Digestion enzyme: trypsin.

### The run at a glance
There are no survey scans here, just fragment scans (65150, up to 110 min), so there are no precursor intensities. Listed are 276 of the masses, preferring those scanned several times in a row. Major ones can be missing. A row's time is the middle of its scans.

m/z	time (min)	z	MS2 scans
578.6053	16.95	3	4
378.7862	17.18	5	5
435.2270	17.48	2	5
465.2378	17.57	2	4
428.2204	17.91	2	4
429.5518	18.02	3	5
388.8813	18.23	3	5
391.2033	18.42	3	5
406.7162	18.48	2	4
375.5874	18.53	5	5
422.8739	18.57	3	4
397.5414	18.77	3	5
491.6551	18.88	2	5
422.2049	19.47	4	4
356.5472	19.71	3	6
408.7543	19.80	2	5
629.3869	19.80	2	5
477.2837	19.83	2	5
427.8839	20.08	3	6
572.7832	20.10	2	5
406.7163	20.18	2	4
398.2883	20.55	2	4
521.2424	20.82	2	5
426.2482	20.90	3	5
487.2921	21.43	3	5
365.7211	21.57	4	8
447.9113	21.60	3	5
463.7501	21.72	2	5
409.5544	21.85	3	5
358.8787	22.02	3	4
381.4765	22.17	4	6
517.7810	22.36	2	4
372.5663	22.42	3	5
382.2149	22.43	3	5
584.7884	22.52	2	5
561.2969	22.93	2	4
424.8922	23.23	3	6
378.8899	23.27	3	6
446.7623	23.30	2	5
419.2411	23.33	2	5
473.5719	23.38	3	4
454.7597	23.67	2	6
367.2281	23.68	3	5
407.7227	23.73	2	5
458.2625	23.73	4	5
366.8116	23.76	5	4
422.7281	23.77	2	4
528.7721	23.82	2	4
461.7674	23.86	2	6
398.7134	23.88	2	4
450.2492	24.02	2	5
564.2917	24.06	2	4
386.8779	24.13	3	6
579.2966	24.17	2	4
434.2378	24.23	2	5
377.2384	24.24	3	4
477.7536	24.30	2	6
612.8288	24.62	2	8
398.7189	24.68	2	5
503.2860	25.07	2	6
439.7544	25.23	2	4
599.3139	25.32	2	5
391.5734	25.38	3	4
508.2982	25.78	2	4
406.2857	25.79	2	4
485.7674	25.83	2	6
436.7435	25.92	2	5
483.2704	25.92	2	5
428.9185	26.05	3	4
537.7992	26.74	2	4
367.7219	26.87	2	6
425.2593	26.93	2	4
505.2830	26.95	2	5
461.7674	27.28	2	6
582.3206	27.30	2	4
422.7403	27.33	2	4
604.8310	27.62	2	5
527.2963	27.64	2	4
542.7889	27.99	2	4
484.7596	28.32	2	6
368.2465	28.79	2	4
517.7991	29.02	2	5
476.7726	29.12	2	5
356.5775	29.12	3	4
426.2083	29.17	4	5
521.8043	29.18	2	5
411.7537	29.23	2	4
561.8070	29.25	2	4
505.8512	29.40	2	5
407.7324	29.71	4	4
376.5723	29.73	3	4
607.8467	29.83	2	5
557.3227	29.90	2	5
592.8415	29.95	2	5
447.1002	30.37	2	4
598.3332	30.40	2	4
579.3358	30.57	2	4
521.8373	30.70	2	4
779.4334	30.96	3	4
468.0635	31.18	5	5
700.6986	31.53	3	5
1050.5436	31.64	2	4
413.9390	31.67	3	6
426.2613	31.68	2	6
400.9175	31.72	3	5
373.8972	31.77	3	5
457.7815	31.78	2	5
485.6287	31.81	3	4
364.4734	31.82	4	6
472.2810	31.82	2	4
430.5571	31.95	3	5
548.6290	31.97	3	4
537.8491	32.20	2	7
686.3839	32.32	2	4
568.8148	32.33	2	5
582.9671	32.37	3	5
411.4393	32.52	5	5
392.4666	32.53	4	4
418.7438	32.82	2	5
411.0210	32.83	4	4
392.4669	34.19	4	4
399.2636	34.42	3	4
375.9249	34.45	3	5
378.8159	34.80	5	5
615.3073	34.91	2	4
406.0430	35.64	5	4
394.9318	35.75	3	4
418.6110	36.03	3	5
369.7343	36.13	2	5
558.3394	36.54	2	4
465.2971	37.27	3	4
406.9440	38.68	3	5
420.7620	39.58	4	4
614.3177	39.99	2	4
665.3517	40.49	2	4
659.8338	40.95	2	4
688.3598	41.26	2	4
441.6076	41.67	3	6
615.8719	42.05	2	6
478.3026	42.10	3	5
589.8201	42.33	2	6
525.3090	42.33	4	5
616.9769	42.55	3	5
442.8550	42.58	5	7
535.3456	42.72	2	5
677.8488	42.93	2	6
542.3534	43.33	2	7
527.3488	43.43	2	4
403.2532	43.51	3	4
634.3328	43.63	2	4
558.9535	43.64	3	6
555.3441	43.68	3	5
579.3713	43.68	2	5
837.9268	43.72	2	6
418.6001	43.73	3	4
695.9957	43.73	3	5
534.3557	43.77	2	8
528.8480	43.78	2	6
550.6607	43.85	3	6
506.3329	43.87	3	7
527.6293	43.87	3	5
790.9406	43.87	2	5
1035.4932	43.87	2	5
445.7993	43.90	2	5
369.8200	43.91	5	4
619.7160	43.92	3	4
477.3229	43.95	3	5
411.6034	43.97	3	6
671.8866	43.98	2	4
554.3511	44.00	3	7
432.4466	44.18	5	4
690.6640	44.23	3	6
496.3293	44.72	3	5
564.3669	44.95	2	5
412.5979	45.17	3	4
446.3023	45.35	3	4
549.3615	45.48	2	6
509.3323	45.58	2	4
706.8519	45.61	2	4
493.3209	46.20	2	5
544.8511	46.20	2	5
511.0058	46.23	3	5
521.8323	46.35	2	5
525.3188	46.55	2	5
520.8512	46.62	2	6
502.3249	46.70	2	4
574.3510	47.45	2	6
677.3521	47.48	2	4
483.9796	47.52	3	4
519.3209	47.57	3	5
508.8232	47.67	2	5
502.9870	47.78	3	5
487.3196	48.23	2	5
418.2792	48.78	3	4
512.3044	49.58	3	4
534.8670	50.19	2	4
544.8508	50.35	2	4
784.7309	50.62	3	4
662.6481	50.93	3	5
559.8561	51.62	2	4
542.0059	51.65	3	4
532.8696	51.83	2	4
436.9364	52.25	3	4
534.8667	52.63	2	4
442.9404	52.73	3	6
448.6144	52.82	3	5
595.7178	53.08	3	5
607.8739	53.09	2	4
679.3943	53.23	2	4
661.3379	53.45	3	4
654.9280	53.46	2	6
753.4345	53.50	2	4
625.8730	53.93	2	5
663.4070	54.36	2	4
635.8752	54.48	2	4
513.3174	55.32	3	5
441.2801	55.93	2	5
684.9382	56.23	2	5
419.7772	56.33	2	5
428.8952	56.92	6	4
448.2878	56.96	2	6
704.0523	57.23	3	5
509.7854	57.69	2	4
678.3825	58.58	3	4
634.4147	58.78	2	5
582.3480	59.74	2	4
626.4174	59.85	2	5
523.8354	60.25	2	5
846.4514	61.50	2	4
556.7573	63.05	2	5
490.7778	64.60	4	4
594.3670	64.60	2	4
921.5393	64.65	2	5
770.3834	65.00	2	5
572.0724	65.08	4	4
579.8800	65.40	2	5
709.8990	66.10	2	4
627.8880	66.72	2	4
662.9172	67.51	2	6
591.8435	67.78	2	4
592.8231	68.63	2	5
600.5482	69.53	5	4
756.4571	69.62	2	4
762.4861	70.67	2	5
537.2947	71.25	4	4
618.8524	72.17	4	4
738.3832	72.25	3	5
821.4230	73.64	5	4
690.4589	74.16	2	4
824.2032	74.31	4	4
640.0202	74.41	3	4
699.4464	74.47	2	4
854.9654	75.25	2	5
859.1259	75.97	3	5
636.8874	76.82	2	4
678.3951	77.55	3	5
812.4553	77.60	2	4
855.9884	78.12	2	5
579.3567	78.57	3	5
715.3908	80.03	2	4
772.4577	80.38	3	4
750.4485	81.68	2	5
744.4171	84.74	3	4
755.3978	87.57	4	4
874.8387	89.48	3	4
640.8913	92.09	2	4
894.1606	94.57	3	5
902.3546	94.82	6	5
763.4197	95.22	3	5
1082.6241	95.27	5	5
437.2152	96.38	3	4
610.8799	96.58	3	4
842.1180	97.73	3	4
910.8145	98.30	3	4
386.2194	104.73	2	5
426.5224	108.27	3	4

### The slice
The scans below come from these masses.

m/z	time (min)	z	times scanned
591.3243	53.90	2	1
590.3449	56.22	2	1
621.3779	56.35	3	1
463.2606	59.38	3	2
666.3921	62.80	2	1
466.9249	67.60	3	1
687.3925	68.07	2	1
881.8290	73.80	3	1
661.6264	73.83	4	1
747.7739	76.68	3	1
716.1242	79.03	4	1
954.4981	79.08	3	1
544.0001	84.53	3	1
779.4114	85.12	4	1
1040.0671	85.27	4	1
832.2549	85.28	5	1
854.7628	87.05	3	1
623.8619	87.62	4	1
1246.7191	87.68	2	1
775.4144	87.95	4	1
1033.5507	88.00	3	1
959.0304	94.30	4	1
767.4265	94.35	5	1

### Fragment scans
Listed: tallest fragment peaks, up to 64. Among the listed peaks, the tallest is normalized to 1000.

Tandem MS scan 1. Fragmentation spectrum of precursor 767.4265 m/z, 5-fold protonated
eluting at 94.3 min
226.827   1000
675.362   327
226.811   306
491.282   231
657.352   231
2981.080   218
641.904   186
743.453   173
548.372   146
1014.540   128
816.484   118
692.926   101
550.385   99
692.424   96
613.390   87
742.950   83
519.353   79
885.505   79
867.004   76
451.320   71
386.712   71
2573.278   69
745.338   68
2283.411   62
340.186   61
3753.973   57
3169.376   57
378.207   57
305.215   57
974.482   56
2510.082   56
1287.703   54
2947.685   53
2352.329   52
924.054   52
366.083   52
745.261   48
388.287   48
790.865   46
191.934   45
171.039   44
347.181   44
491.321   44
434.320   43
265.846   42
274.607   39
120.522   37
ID: (tmtpro)-ADPSPIEPVESEFTALITFTTGSTGK(tmtpro)PK(tmtpro), probability 0.90
Interpreted peaks: 305.215 cleaved tag | 340.186 internal PIE | 451.320 y1 | 491.282 b2 | 519.353 y4++ | 548.372 y2 | 613.390 y6++ | 641.904 y7++ | 657.352 b4-H2O | 675.362 b4 | 692.424 y8++ | 692.926 y8++ 13C | 742.950 y9++ | 816.484 y10++ | 867.004 y11++ | 885.505 b6 | 1014.540 b7

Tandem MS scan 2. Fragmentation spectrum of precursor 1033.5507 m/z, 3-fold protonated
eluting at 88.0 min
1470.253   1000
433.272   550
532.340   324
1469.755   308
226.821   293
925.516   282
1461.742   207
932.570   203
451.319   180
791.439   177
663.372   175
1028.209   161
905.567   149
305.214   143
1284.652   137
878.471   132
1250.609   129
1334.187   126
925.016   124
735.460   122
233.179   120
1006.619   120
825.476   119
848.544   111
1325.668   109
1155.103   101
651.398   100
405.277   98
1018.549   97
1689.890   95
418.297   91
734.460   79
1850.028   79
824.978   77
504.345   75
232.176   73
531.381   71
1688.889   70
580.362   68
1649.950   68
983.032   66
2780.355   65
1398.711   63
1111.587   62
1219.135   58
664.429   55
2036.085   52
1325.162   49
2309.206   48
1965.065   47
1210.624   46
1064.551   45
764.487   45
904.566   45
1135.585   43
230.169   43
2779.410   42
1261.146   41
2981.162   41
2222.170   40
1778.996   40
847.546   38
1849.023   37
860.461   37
ID: (tmtpro)-QVMQSWADAEWFLNRPALAEK(tmtpro), probability 0.99
Interpreted peaks: 305.214 cleaved tag | 405.277 a1 | 433.272 b1 | 451.319 y1 | 504.345 a2 | 532.340 b2 | 580.362 y2 | 651.398 y3 | 764.487 y4 | 791.439 b4 | 824.978 y11++ | 825.476 y11++ 13C | 860.461 b5-H2O | 878.471 b5 | 925.016 y13++ | 932.570 y6 | 1064.551 b6 | 1135.585 b7 | 1250.609 b8 | 1325.162 y20-NH3++ | 1325.668 y20-NH3++ 13C | 1849.023 y13 | 1850.028 y13 13C

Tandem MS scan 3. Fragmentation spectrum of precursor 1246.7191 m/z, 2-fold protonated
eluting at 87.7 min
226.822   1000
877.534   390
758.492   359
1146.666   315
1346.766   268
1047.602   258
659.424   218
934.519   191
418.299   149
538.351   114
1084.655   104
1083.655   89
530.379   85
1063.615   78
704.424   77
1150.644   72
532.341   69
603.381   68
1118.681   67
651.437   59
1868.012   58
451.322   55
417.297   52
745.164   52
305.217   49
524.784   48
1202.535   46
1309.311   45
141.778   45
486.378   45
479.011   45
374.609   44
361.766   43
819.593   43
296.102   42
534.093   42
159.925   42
ID: (tmtpro)-LNATTELVPVSWPEISK(tmtpro), probability 0.99
Interpreted peaks: 305.217 cleaved tag | 418.299 b1 | 451.322 y1 | 532.341 b2 | 538.351 y2 | 603.381 b3 | 651.437 y3 | 704.424 b4 | 877.534 y5 | 934.519 b6 | 1047.602 b7 | 1063.615 y6 | 1118.681 a8 | 1146.666 b8 | 1150.644 y7 | 1346.766 y9

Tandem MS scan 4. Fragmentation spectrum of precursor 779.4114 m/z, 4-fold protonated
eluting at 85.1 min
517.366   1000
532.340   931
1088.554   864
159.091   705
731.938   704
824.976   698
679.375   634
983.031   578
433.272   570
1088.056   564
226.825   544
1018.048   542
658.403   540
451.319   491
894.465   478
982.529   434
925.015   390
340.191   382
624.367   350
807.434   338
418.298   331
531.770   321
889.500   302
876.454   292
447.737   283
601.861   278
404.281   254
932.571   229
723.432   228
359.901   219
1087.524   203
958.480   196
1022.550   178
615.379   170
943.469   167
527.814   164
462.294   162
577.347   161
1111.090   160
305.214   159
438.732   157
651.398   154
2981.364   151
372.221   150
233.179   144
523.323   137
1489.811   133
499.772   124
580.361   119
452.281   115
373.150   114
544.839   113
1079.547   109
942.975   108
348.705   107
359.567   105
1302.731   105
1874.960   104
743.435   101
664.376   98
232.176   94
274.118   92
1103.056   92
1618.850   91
Compared with scan 2, this peptide measures about 15.99 Da heavier. Shared peaks include that scan's b1, b2, y1, y2, y3, y6, y11++ and y13++. Moved by the same mass: that scan's b4 to 807.434, b5 to 894.465.
ID: (tmtpro)-QVM(ox)QSWADAEWFLNRPALAEK(tmtpro), probability 0.99
Interpreted peaks: 159.091 immonium W | 274.118 internal SW | 305.214 cleaved tag | 373.150 internal WAD | 433.272 b1 | 451.319 y1 | 532.340 b2 | 544.839 y7++ | 580.361 y2 | 601.861 y8++ | 615.379 b3-CH4SO | 651.398 y3 | 658.403 y9++ | 679.375 b3 | 731.938 y10++ | 743.435 b4-CH4SO | 807.434 b4 | 824.976 y11++ | 876.454 b5-H2O | 889.500 y12++ | 894.465 b5 | 925.015 y13++ | 932.571 y6 | 982.529 y14++ | 983.031 y14++ 13C | 1018.048 y15++ | 1111.090 y16++

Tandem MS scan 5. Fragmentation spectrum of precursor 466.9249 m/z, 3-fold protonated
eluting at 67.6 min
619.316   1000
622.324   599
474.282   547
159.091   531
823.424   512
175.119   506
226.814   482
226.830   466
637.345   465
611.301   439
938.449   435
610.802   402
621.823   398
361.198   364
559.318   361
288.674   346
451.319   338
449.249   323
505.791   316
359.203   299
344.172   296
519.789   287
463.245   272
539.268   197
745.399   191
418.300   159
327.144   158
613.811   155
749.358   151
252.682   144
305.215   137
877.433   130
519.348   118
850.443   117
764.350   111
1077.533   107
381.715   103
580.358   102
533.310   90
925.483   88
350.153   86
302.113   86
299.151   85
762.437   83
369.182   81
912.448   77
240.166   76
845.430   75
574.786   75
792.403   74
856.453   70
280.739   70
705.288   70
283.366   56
ID: (tmtpro)-RDWYIWR, probability 0.99
Interpreted peaks: 159.091 immonium W | 175.119 y1 | 288.674 b2++ | 305.215 cleaved tag | 344.172 y2-NH3 | 361.198 y2 | 381.715 b3++ | 463.245 b4++ | 474.282 y3 | 519.789 b5++ | 559.318 b2-NH3 | 637.345 y4 | 745.399 b3-NH3 | 823.424 y5 | 925.483 b4 | 938.449 y6

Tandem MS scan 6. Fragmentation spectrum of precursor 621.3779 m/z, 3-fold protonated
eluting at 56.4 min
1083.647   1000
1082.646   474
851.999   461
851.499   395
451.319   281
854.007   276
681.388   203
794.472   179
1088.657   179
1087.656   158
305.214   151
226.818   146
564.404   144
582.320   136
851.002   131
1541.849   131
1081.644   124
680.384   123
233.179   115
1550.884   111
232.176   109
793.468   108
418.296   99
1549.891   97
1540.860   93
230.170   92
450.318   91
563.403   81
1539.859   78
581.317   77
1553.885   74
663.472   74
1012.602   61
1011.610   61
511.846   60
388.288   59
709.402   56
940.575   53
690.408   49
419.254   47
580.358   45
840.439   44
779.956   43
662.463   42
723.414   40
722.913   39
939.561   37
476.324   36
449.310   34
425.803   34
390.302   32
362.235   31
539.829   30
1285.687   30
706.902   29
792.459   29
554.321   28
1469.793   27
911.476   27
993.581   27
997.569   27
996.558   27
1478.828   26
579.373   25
ID: (tmtpro)-IK(tmtpro)TAMEEK(tmtpro), probability 0.90
Interpreted peaks: 305.214 cleaved tag | 390.302 a1 | 418.296 b1 | 425.803 b2++ | 451.319 y1 | 476.324 b3++ | 511.846 b4++ | 580.358 y2 | 709.402 y3 | 722.913 y7++ | 723.414 y7++ 13C | 840.439 y4 | 911.476 y5

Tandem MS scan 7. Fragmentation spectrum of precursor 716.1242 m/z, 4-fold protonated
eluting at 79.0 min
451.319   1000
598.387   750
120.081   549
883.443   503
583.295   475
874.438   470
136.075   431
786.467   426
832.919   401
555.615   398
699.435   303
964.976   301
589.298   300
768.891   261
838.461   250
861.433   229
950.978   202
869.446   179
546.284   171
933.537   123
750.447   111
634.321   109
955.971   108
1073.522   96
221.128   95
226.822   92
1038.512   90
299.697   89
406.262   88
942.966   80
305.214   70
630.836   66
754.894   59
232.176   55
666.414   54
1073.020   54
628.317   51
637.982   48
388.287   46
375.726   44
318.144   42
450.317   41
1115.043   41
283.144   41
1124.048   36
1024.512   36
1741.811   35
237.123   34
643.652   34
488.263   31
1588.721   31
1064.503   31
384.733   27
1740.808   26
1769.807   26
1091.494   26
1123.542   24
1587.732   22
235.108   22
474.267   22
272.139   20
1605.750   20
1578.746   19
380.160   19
ID: (tmtpro)-TLFGDHERFEQTYFSTFK(tmtpro), probability 0.99
Interpreted peaks: 120.081 immonium F | 136.075 immonium Y | 235.108 internal FS | 299.697 y2++ | 305.214 cleaved tag | 384.733 y4-H2O++ | 406.262 b1 | 451.319 y1 | 488.263 b6++ | 555.615 b11+++ | 589.298 b12+++ | 598.387 y2 | 630.836 b8++ | 643.652 b13+++ | 666.414 b3 | 699.435 y3 | 768.891 b10++ | 786.467 y4 | 832.919 b11++ | 838.461 b5 | 874.438 b12-H2O++ | 883.443 b12++ | 933.537 y5 | 955.971 b13-H2O++ | 964.976 b13++ | 1038.512 b14++ | 1073.020 b15-H2O++ | 1073.522 b15-H2O++ 13C | 1123.542 b16-H2O++ | 1124.048 b16-H2O++ 13C

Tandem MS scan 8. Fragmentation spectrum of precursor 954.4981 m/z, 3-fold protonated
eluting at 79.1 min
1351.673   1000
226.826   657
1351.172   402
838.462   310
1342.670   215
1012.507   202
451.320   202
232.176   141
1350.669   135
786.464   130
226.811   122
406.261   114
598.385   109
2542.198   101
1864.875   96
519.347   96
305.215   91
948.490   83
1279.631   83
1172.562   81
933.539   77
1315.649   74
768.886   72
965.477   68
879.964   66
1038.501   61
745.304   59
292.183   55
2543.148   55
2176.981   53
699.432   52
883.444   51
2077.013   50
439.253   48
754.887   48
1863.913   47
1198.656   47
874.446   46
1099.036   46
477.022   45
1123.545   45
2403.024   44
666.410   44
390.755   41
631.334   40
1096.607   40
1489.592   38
The same neutral mass as scan 7, at another charge and at about the same time. Shared peaks include scan 7's b10++, b12++, b14++, y1, y2, y3, y4 and y5.
ID: (tmtpro)-TLFGDHERFEQTYFSTFK(tmtpro), probability 0.99
Interpreted peaks: 305.215 cleaved tag | 406.261 b1 | 451.320 y1 | 519.347 b2 | 598.385 y2 | 666.410 b3 | 699.432 y3 | 768.886 b10++ | 786.464 y4 | 838.462 b5 | 874.446 b12-H2O++ | 883.444 b12++ | 933.539 y5 | 948.490 precursor-H2O+++ | 1012.507 y13++ | 1038.501 b14++ | 1096.607 y6 | 1123.545 b16-H2O++

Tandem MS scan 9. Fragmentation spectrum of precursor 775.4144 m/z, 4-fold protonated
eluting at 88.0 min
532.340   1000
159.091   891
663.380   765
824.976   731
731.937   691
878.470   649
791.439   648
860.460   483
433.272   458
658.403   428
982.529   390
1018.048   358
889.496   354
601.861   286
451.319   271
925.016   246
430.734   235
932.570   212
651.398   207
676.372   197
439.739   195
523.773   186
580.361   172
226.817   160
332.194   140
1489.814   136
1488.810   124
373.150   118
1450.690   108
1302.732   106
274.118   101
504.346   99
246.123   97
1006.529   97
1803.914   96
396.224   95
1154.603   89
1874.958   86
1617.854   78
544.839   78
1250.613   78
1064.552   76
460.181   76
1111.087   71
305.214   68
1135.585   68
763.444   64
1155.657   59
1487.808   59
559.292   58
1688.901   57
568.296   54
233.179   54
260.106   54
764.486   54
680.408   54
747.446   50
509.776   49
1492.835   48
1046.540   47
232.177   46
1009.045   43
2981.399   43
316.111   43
Same neutral mass as scan 2, at another charge and at about the same time. Recurring here: scan 2's b8, y1, y2, y3, y4, y6, y11++ and y13++.
ID: (tmtpro)-QVMQSWADAEWFLNRPALAEK(tmtpro), probability 0.99
Interpreted peaks: 159.091 immonium W | 246.123 internal SW-CO | 260.106 internal MQ | 274.118 internal SW | 305.214 cleaved tag | 316.111 internal DAE | 373.150 internal WAD | 433.272 b1 | 451.319 y1 | 460.181 internal SWAD | 504.346 a2 | 532.340 b2 | 544.839 y7++ | 580.361 y2 | 601.861 y8++ | 651.398 y3 | 658.403 y9++ | 663.380 b3 | 731.937 y10++ | 763.444 a4 | 764.486 y4 | 791.439 b4 | 824.976 y11++ | 860.460 b5-H2O | 878.470 b5 | 889.496 y12++ | 925.016 y13++ | 932.570 y6 | 982.529 y14++ | 1009.045 y15-H2O++ | 1018.048 y15++ | 1046.540 b6-H2O | 1064.552 b6 | 1111.087 y16++ | 1135.585 b7 | 1154.603 y17++ | 1250.613 b8 | 1450.690 b10

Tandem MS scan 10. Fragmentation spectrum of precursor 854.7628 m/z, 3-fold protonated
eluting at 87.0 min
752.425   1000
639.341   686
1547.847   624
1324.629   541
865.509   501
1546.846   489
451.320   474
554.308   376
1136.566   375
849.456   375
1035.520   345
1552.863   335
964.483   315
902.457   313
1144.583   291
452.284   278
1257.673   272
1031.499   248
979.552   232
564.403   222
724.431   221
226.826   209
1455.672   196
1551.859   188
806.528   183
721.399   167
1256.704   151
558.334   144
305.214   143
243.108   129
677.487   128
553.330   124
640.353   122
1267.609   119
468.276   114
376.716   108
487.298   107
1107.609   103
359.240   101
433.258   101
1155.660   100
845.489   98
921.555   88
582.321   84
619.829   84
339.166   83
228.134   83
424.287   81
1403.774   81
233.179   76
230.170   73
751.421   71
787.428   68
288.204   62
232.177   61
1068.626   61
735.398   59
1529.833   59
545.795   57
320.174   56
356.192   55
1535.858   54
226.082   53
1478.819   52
ID: (tmtpro)-YNGILNQMGMTADQYAQALR, probability 0.99
Interpreted peaks: 228.134 internal LN | 243.108 internal NQ | 288.204 y2 | 305.214 cleaved tag | 356.192 internal LNQ | 359.240 y3 | 468.276 b1 | 487.298 y4 | 558.334 y5 | 582.321 b2 | 639.341 b3 | 721.399 y6 | 724.431 a4 | 735.398 b4-NH3 | 752.425 b4 | 849.456 y7 | 865.509 b5 | 964.483 y8 | 979.552 b6 | 1035.520 y9 | 1107.609 b7 | 1136.566 y10 | 1267.609 y11 | 1324.629 y12 | 1455.672 y13

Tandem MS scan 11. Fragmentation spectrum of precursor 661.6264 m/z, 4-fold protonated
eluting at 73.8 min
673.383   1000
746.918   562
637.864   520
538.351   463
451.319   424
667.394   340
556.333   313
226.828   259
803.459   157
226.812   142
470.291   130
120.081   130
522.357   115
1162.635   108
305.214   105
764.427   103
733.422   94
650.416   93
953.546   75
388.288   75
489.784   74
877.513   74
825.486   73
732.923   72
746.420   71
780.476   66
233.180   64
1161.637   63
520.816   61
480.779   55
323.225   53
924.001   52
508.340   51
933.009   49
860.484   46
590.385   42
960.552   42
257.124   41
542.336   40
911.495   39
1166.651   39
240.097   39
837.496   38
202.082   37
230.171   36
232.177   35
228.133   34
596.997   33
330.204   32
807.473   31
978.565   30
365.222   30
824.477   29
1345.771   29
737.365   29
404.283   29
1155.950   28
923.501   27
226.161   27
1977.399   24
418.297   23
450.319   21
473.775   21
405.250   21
ID: (tmtpro)-K(tmtpro)SDTAYAFLNSGLESK(tmtpro), probability 0.99
Interpreted peaks: 120.081 immonium F | 202.082 internal NS | 226.161 y1++ | 228.133 internal LN | 305.214 cleaved tag | 451.319 y1 | 470.291 b3++ | 520.816 b4++ | 538.351 y2 | 556.333 b5++ | 637.864 b6++ | 667.394 y3 | 673.383 b7++ | 746.918 b8++ | 780.476 y4 | 803.459 b9++ | 837.496 y5 | 860.484 b10++ | 923.501 b12-H2O++ | 924.001 b12-NH3++ | 1345.771 b7

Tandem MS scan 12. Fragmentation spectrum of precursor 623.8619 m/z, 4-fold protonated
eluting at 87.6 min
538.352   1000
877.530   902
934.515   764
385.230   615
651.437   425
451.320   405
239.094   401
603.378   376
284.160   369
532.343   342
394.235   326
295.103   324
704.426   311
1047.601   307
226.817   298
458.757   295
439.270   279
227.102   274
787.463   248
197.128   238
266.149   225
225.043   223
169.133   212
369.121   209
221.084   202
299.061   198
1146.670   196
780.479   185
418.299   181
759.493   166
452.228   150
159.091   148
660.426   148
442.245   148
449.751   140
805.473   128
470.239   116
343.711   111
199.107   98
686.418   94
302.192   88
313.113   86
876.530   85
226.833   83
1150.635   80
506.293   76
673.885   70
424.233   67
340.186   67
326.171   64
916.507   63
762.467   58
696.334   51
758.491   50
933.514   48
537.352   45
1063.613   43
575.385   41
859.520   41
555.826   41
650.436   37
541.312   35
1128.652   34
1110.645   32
Same neutral mass as scan 3, in a different charge state and at about the same time. Shared peaks include that scan's b7, b8, y1, y2, y3, y5, y6 and y7.
ID: (tmtpro)-LNATTELVPVSWPEISK(tmtpro), probability 0.99
Interpreted peaks: 159.091 immonium W | 169.133 internal VP-CO | 197.128 internal VP | 199.107 internal PE-CO | 227.102 internal PE | 266.149 internal PVS-H2O | 284.160 internal PVS | 340.186 internal PEI | 418.299 b1 | 439.270 y5++ | 451.320 y1 | 470.239 internal PVSW | 532.343 b2 | 538.352 y2 | 575.385 a3 | 603.378 b3 | 651.437 y3 | 673.885 y9++ | 686.418 b4-H2O | 696.334 internal PVSWPE | 704.426 b4 | 762.467 y4-H2O | 780.479 y4 | 787.463 b5-H2O | 805.473 b5 | 859.520 y5-H2O | 877.530 y5 | 916.507 b6-H2O | 934.515 b6 | 1047.601 b7 | 1063.613 y6 | 1128.652 b8-H2O | 1146.670 b8 | 1150.635 y7

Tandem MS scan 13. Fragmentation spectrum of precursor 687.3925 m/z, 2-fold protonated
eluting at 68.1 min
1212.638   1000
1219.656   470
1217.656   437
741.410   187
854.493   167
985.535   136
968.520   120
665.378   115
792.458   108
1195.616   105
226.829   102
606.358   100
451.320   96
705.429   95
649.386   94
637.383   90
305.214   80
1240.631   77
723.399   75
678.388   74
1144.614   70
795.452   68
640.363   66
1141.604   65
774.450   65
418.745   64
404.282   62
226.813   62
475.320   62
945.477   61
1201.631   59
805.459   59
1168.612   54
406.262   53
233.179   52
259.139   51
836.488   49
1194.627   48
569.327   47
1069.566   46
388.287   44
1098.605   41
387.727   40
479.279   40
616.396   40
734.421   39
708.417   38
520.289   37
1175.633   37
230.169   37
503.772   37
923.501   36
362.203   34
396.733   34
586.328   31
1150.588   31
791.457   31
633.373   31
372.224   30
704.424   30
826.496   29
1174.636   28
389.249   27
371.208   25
ID: (tmtpro)-TYATIMLTR, probability 0.99
Interpreted peaks: 259.139 y2-NH3 | 305.214 cleaved tag | 372.224 y3-NH3 | 389.249 y3 | 406.262 b1 | 520.289 y4 | 569.327 b2 | 633.373 y5 | 640.363 b3 | 678.388 precursor-H2O++ | 723.399 b4-H2O | 734.421 y6 | 741.410 b4 | 805.459 y7 | 826.496 a5 | 836.488 b5-H2O | 854.493 b5 | 968.520 y8 | 985.535 b6
Likely co-fragmented peptide: (tmtpro)-VAMVSMTGSVSAGEK(tmtpro) [z=3] - 451.320 y1 | 475.320 b2 | 606.358 b3 | 637.383 y3 | 705.429 b4 | 708.417 y4 | 792.458 b5 | 795.452 y5 | 923.501 b6

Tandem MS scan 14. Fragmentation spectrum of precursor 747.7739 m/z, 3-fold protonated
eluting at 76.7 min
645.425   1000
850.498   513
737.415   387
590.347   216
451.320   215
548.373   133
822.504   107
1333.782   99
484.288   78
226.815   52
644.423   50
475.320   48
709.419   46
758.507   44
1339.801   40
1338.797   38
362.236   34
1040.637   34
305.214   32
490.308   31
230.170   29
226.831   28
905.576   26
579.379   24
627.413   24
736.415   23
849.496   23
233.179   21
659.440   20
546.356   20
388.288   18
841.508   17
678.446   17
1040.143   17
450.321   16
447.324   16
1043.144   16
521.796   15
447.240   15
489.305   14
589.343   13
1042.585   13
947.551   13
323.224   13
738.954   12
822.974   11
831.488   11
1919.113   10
ID: (tmtpro)-VAALN(deam)GAGTLQVYVQK(tmtpro), probability 0.85
Interpreted peaks: 305.214 cleaved tag | 447.324 a2 | 451.320 y1 | 475.320 b2 | 546.356 b3 | 579.379 y2 | 659.440 b4 | 678.446 y3 | 831.488 b6 | 841.508 y4 | 1042.585 b9-H2O | 1339.801 y9

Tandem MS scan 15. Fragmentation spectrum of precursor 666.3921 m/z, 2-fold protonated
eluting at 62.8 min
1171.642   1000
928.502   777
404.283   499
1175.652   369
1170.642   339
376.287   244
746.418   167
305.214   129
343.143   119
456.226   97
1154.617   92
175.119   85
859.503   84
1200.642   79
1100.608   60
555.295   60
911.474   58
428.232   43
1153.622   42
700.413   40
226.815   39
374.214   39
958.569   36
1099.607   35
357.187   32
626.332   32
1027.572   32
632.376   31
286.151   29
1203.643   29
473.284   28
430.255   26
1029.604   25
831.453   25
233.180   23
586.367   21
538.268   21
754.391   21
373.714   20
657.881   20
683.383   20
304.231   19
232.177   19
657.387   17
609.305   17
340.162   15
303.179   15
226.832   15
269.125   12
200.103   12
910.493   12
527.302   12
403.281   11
ID: (tmtpro)-VPMNIVAQR, probability 0.99
Interpreted peaks: 175.119 y1 | 200.103 internal AQ | 286.151 y2-NH3 | 303.179 y2 | 305.214 cleaved tag | 343.143 internal PMN | 357.187 y3-NH3 | 374.214 y3 | 376.287 a1 | 404.283 b1 | 456.226 internal PMNI | 473.284 y4 | 555.295 internal PMNIV | 586.367 y5 | 626.332 internal PMNIVA | 632.376 b3 | 657.387 precursor-H2O++ | 657.881 precursor-NH3++ | 683.383 y6-NH3 | 700.413 y6 | 746.418 b4 | 831.453 y7 | 859.503 b5 | 911.474 y8-NH3 | 928.502 y8 | 958.569 b6 | 1029.604 b7

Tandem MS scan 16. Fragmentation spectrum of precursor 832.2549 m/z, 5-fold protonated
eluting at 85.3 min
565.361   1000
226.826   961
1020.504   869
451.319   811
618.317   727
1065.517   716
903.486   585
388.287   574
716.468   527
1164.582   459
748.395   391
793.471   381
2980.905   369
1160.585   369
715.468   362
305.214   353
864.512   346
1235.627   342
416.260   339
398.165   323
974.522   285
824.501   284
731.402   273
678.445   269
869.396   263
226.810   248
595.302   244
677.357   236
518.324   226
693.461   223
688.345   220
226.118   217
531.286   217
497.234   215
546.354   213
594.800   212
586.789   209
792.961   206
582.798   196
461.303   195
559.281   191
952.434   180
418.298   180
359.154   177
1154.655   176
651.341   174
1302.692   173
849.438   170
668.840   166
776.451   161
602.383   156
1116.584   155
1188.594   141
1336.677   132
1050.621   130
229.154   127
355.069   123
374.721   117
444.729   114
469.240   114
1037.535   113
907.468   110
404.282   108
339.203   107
ID: (tmtpro)-DAWATGNPALRGSSVMFLK(tmtpro)PGDQVSVADLNK(tmtpro), probability 0.90
Interpreted peaks: 305.214 cleaved tag | 398.165 internal PGDQ | 451.319 y1 | 497.234 internal PGDQV | 565.361 y2 | 677.357 b3 | 678.445 y3 | 693.461 internal FLK(tmtpro) | 748.395 b4 | 776.451 y4-NH3 | 793.471 y4 | 824.501 internal MFLK(tmtpro) | 849.438 b5 | 864.512 y5 | 1020.504 b7 | 1188.594 b9

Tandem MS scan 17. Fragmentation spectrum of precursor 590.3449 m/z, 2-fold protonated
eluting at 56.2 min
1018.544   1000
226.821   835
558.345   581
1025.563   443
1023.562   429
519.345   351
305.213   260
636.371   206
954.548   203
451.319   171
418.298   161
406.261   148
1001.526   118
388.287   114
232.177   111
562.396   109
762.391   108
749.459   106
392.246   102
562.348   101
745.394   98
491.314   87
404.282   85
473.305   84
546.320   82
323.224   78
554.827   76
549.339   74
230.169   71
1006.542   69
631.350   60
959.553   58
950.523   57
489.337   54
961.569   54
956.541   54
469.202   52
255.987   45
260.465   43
ID: (tmtpro)-IMSIQGAR, probability 0.60
Interpreted peaks: 305.213 cleaved tag | 418.298 b1 | 549.339 b2 | 631.350 y6 | 636.371 b3 | 749.459 b4 | 762.391 y7

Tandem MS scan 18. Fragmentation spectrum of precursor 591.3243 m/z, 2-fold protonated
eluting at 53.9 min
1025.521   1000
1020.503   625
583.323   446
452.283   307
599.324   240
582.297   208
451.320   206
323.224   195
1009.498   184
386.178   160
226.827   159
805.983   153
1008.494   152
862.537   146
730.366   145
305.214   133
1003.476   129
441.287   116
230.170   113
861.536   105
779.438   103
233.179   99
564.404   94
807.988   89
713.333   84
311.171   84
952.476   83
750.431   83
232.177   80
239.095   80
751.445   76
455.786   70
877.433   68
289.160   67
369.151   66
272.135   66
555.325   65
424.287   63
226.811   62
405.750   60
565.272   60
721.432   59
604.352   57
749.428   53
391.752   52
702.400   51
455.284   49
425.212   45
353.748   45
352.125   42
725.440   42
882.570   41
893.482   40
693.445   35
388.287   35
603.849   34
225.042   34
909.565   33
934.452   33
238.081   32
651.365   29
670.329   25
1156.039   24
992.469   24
ID: (tmtpro)-FMPVNNR, probability 0.90
Interpreted peaks: 272.135 y2-NH3 | 289.160 y2 | 305.214 cleaved tag | 311.171 internal PVN | 386.178 y3-NH3 | 424.287 a1 | 425.212 internal PVNN | 452.283 b1 | 555.325 a2 | 582.297 y5-NH3 | 583.323 b2 | 599.324 y5 | 713.333 y6-NH3 | 730.366 y6 | 751.445 a4 | 779.438 b4 | 893.482 b5

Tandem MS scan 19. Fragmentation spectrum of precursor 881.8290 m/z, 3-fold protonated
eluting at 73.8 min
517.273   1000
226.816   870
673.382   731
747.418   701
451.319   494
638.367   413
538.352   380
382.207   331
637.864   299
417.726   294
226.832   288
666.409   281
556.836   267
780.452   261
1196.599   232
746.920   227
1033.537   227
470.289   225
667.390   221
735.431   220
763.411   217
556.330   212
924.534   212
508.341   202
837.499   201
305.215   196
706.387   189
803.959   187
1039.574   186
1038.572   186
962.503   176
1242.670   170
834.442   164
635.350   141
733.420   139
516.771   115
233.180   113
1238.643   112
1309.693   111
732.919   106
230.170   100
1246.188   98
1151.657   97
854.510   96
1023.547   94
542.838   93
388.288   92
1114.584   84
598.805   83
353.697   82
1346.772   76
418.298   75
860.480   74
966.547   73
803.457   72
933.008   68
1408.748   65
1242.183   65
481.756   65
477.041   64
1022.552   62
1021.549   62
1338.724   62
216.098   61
The same neutral mass as scan 11, at another charge and at about the same time. Recurring here: scan 11's b7++, b8++, b9++, b10++, y1, y2, y3 and y5.
ID: (tmtpro)-K(tmtpro)SDTAYAFLNSGLESK(tmtpro), probability 0.99
Interpreted peaks: 305.215 cleaved tag | 451.319 y1 | 470.289 b3++ | 538.352 y2 | 556.330 b5++ | 556.836 b5++ 13C | 637.864 b6++ | 638.367 b6++ 13C | 667.390 y3 | 673.382 b7++ | 746.920 b8++ | 803.457 b9++ | 837.499 y5 | 860.480 b10++ | 924.534 y6 | 1021.549 y7-NH3 | 1022.552 y7-NH3 13C | 1038.572 y7 | 1039.574 y7 13C | 1151.657 y8
Likely co-fragmented peptide: (tmtpro)-MQAAGAQAYLVNTGWNGTGK(tmtpro) [z=3] - 508.341 y2 | 635.350 b3 | 666.409 y4 | 706.387 b4 | 763.411 b5 | 780.452 y5 | 834.442 b6 | 962.503 b7 | 1023.547 y7 | 1033.537 b8 | 1196.599 b9 | 1238.643 y9 | 1309.693 b10 | 1408.748 b11

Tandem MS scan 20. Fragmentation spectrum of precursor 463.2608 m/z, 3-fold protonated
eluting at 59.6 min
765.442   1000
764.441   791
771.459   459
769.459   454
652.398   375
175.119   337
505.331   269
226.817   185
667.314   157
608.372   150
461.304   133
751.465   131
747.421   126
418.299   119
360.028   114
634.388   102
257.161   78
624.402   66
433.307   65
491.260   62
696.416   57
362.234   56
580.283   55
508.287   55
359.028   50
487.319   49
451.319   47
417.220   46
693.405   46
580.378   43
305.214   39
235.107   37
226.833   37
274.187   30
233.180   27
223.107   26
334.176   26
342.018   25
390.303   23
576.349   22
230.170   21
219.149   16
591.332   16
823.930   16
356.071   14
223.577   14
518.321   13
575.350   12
ID: (tmtpro)-GVFISYQNR, probability 0.99
Interpreted peaks: 175.119 y1 | 305.214 cleaved tag | 362.234 b1 | 417.220 y3 | 433.307 a2 | 461.304 b2 | 580.283 y4 | 580.378 a3 | 608.372 b3 | 667.314 y5

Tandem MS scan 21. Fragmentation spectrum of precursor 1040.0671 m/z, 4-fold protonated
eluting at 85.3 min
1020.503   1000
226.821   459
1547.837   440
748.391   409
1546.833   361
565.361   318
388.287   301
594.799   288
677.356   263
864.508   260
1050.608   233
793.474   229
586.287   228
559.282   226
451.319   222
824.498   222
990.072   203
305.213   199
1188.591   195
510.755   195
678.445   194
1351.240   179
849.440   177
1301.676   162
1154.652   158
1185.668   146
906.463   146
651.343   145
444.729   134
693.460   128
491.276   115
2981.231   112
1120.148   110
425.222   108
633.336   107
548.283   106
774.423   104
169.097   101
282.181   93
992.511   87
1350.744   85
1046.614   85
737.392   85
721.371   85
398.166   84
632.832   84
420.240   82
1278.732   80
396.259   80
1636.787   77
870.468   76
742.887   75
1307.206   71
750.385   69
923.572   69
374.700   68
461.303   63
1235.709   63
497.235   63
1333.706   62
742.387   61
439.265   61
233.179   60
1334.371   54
The same neutral mass as scan 16, at another charge and at about the same time. Shared peaks include scan 16's b5, b7, b9, y1, y2, y3, y4 and y5.
ID: (tmtpro)-DAWATGNPALRGSSVMFLK(tmtpro)PGDQVSVADLNK(tmtpro), probability 0.99
Interpreted peaks: 169.097 internal PA | 282.181 internal PAL | 305.213 cleaved tag | 398.166 internal PGDQ | 420.240 b1 | 451.319 y1 | 491.276 b2 | 497.235 internal PGDQV | 565.361 y2 | 677.356 b3 | 678.445 y3 | 693.460 internal FLK(tmtpro) | 748.391 b4 | 793.474 y4 | 824.498 internal MFLK(tmtpro) | 849.440 b5 | 864.508 y5 | 906.463 b6 | 990.072 y13++ | 992.511 a7 | 1020.503 b7 | 1046.614 y14++ | 1050.608 y7 | 1120.148 y15++ | 1185.668 y16++ | 1188.591 b9 | 1301.676 b10 | 1350.744 y20++ | 1351.240 y20++ 13C | 1546.833 y12 | 1547.837 y12 13C

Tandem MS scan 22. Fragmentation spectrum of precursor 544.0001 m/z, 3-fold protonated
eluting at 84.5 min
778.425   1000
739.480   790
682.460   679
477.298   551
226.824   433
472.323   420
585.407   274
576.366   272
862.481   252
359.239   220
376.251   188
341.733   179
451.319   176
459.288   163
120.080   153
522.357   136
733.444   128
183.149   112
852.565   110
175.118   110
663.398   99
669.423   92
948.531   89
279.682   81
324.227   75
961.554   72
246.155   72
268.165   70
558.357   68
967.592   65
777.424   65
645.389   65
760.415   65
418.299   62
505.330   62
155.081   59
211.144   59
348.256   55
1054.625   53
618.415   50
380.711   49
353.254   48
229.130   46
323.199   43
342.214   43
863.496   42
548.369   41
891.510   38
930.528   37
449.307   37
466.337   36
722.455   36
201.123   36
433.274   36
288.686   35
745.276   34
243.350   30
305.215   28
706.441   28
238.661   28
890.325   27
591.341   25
ID: (tmtpro)-ATVSDLGPLLLAR, probability 0.99
Interpreted peaks: 155.081 internal GP | 175.118 y1 | 183.149 internal PL-CO | 201.123 internal TV | 211.144 internal PL | 229.130 y2-NH3 | 246.155 y2 | 268.165 internal LGP | 305.215 cleaved tag | 324.227 internal PLL | 341.733 y6++ | 342.214 y3-NH3 | 348.256 a1 | 359.239 y3 | 376.251 b1 | 449.307 a2 | 459.288 b2-H2O | 472.323 y4 | 477.298 b2 | 548.369 a3 | 558.357 b3-H2O | 576.366 b3 | 585.407 y5 | 645.389 b4-H2O | 663.398 b4 | 682.460 y6 | 722.455 y7-NH3 | 739.480 y7 | 760.415 b5-H2O | 778.425 b5 | 852.565 y8 | 891.510 b6 | 930.528 b7-H2O | 948.531 b7 | 967.592 y9 | 1054.625 y10

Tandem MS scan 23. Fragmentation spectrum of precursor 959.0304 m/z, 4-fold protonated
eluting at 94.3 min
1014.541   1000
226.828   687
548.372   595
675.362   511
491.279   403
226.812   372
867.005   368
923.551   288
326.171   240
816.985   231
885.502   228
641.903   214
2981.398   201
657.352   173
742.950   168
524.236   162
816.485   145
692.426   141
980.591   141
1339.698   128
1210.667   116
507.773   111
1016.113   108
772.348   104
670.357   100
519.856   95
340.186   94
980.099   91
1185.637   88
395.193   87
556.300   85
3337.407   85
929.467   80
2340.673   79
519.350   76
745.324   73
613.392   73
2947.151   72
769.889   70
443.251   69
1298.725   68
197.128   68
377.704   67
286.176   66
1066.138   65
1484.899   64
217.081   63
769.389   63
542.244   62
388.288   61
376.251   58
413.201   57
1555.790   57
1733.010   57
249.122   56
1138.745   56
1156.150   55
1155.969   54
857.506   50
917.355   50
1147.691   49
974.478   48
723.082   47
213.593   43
Same neutral mass as scan 1, at another charge and at about the same time. Recurring here: scan 1's y2, y4++, y6++, y7++, y8++, y9++, y10++ and y11++.
ID: (tmtpro)-ADPSPIEPVESEFTALITFTTGSTGK(tmtpro)PK(tmtpro), probability 0.99
Interpreted peaks: 197.128 internal PV | 217.081 internal ES | 249.122 internal FT | 286.176 internal TAL | 326.171 internal EPV | 340.186 internal PIE | 376.251 b1 | 413.201 internal PVES | 491.279 b2 | 519.350 y4++ | 519.856 y4++ 13C | 542.244 internal PVESE | 548.372 y2 | 613.392 y6++ | 641.903 y7++ | 657.352 b4-H2O | 675.362 b4 | 692.426 y8++ | 742.950 y9++ | 816.485 y10++ | 816.985 y10++ 13C | 857.506 a6 | 867.005 y11++ | 885.502 b6 | 923.551 y12++ | 980.099 y13++ | 1014.541 b7 | 1066.138 y15++ | 1138.745 y5 | 1210.667 b9 | 1339.698 b10 | 1484.899 y9 | 1555.790 b12 | 1733.010 y11

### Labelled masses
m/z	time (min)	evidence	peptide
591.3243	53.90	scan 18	(tmtpro)-FMPVNNR
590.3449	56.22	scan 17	(tmtpro)-IMSIQGAR (uncertain)
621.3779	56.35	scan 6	(tmtpro)-IK(tmtpro)TAMEEK(tmtpro)
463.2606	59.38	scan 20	(tmtpro)-GVFISYQNR
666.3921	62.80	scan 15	(tmtpro)-VPMNIVAQR
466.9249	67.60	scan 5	(tmtpro)-RDWYIWR
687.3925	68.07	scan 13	(tmtpro)-TYATIMLTR
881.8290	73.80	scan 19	(tmtpro)-K(tmtpro)SDTAYAFLNSGLESK(tmtpro)
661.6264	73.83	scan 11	(tmtpro)-K(tmtpro)SDTAYAFLNSGLESK(tmtpro)
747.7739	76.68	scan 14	(tmtpro)-VAALN(deam)GAGTLQVYVQK(tmtpro)
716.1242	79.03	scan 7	(tmtpro)-TLFGDHERFEQTYFSTFK(tmtpro)
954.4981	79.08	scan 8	(tmtpro)-TLFGDHERFEQTYFSTFK(tmtpro)
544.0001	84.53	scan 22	(tmtpro)-ATVSDLGPLLLAR
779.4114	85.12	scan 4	(tmtpro)-QVM(ox)QSWADAEWFLNRPALAEK(tmtpro)
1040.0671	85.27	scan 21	(tmtpro)-DAWATGNPALRGSSVMFLK(tmtpro)PGDQVSVADLNK(tmtpro)
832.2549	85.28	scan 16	(tmtpro)-DAWATGNPALRGSSVMFLK(tmtpro)PGDQVSVADLNK(tmtpro)
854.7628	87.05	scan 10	(tmtpro)-YNGILNQMGMTADQYAQALR
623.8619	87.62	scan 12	(tmtpro)-LNATTELVPVSWPEISK(tmtpro)
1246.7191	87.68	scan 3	(tmtpro)-LNATTELVPVSWPEISK(tmtpro)
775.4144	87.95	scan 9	(tmtpro)-QVMQSWADAEWFLNRPALAEK(tmtpro)
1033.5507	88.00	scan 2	(tmtpro)-QVMQSWADAEWFLNRPALAEK(tmtpro)
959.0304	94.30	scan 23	(tmtpro)-ADPSPIEPVESEFTALITFTTGSTGK(tmtpro)PK(tmtpro)
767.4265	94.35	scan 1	(tmtpro)-ADPSPIEPVESEFTALITFTTGSTGK(tmtpro)PK(tmtpro)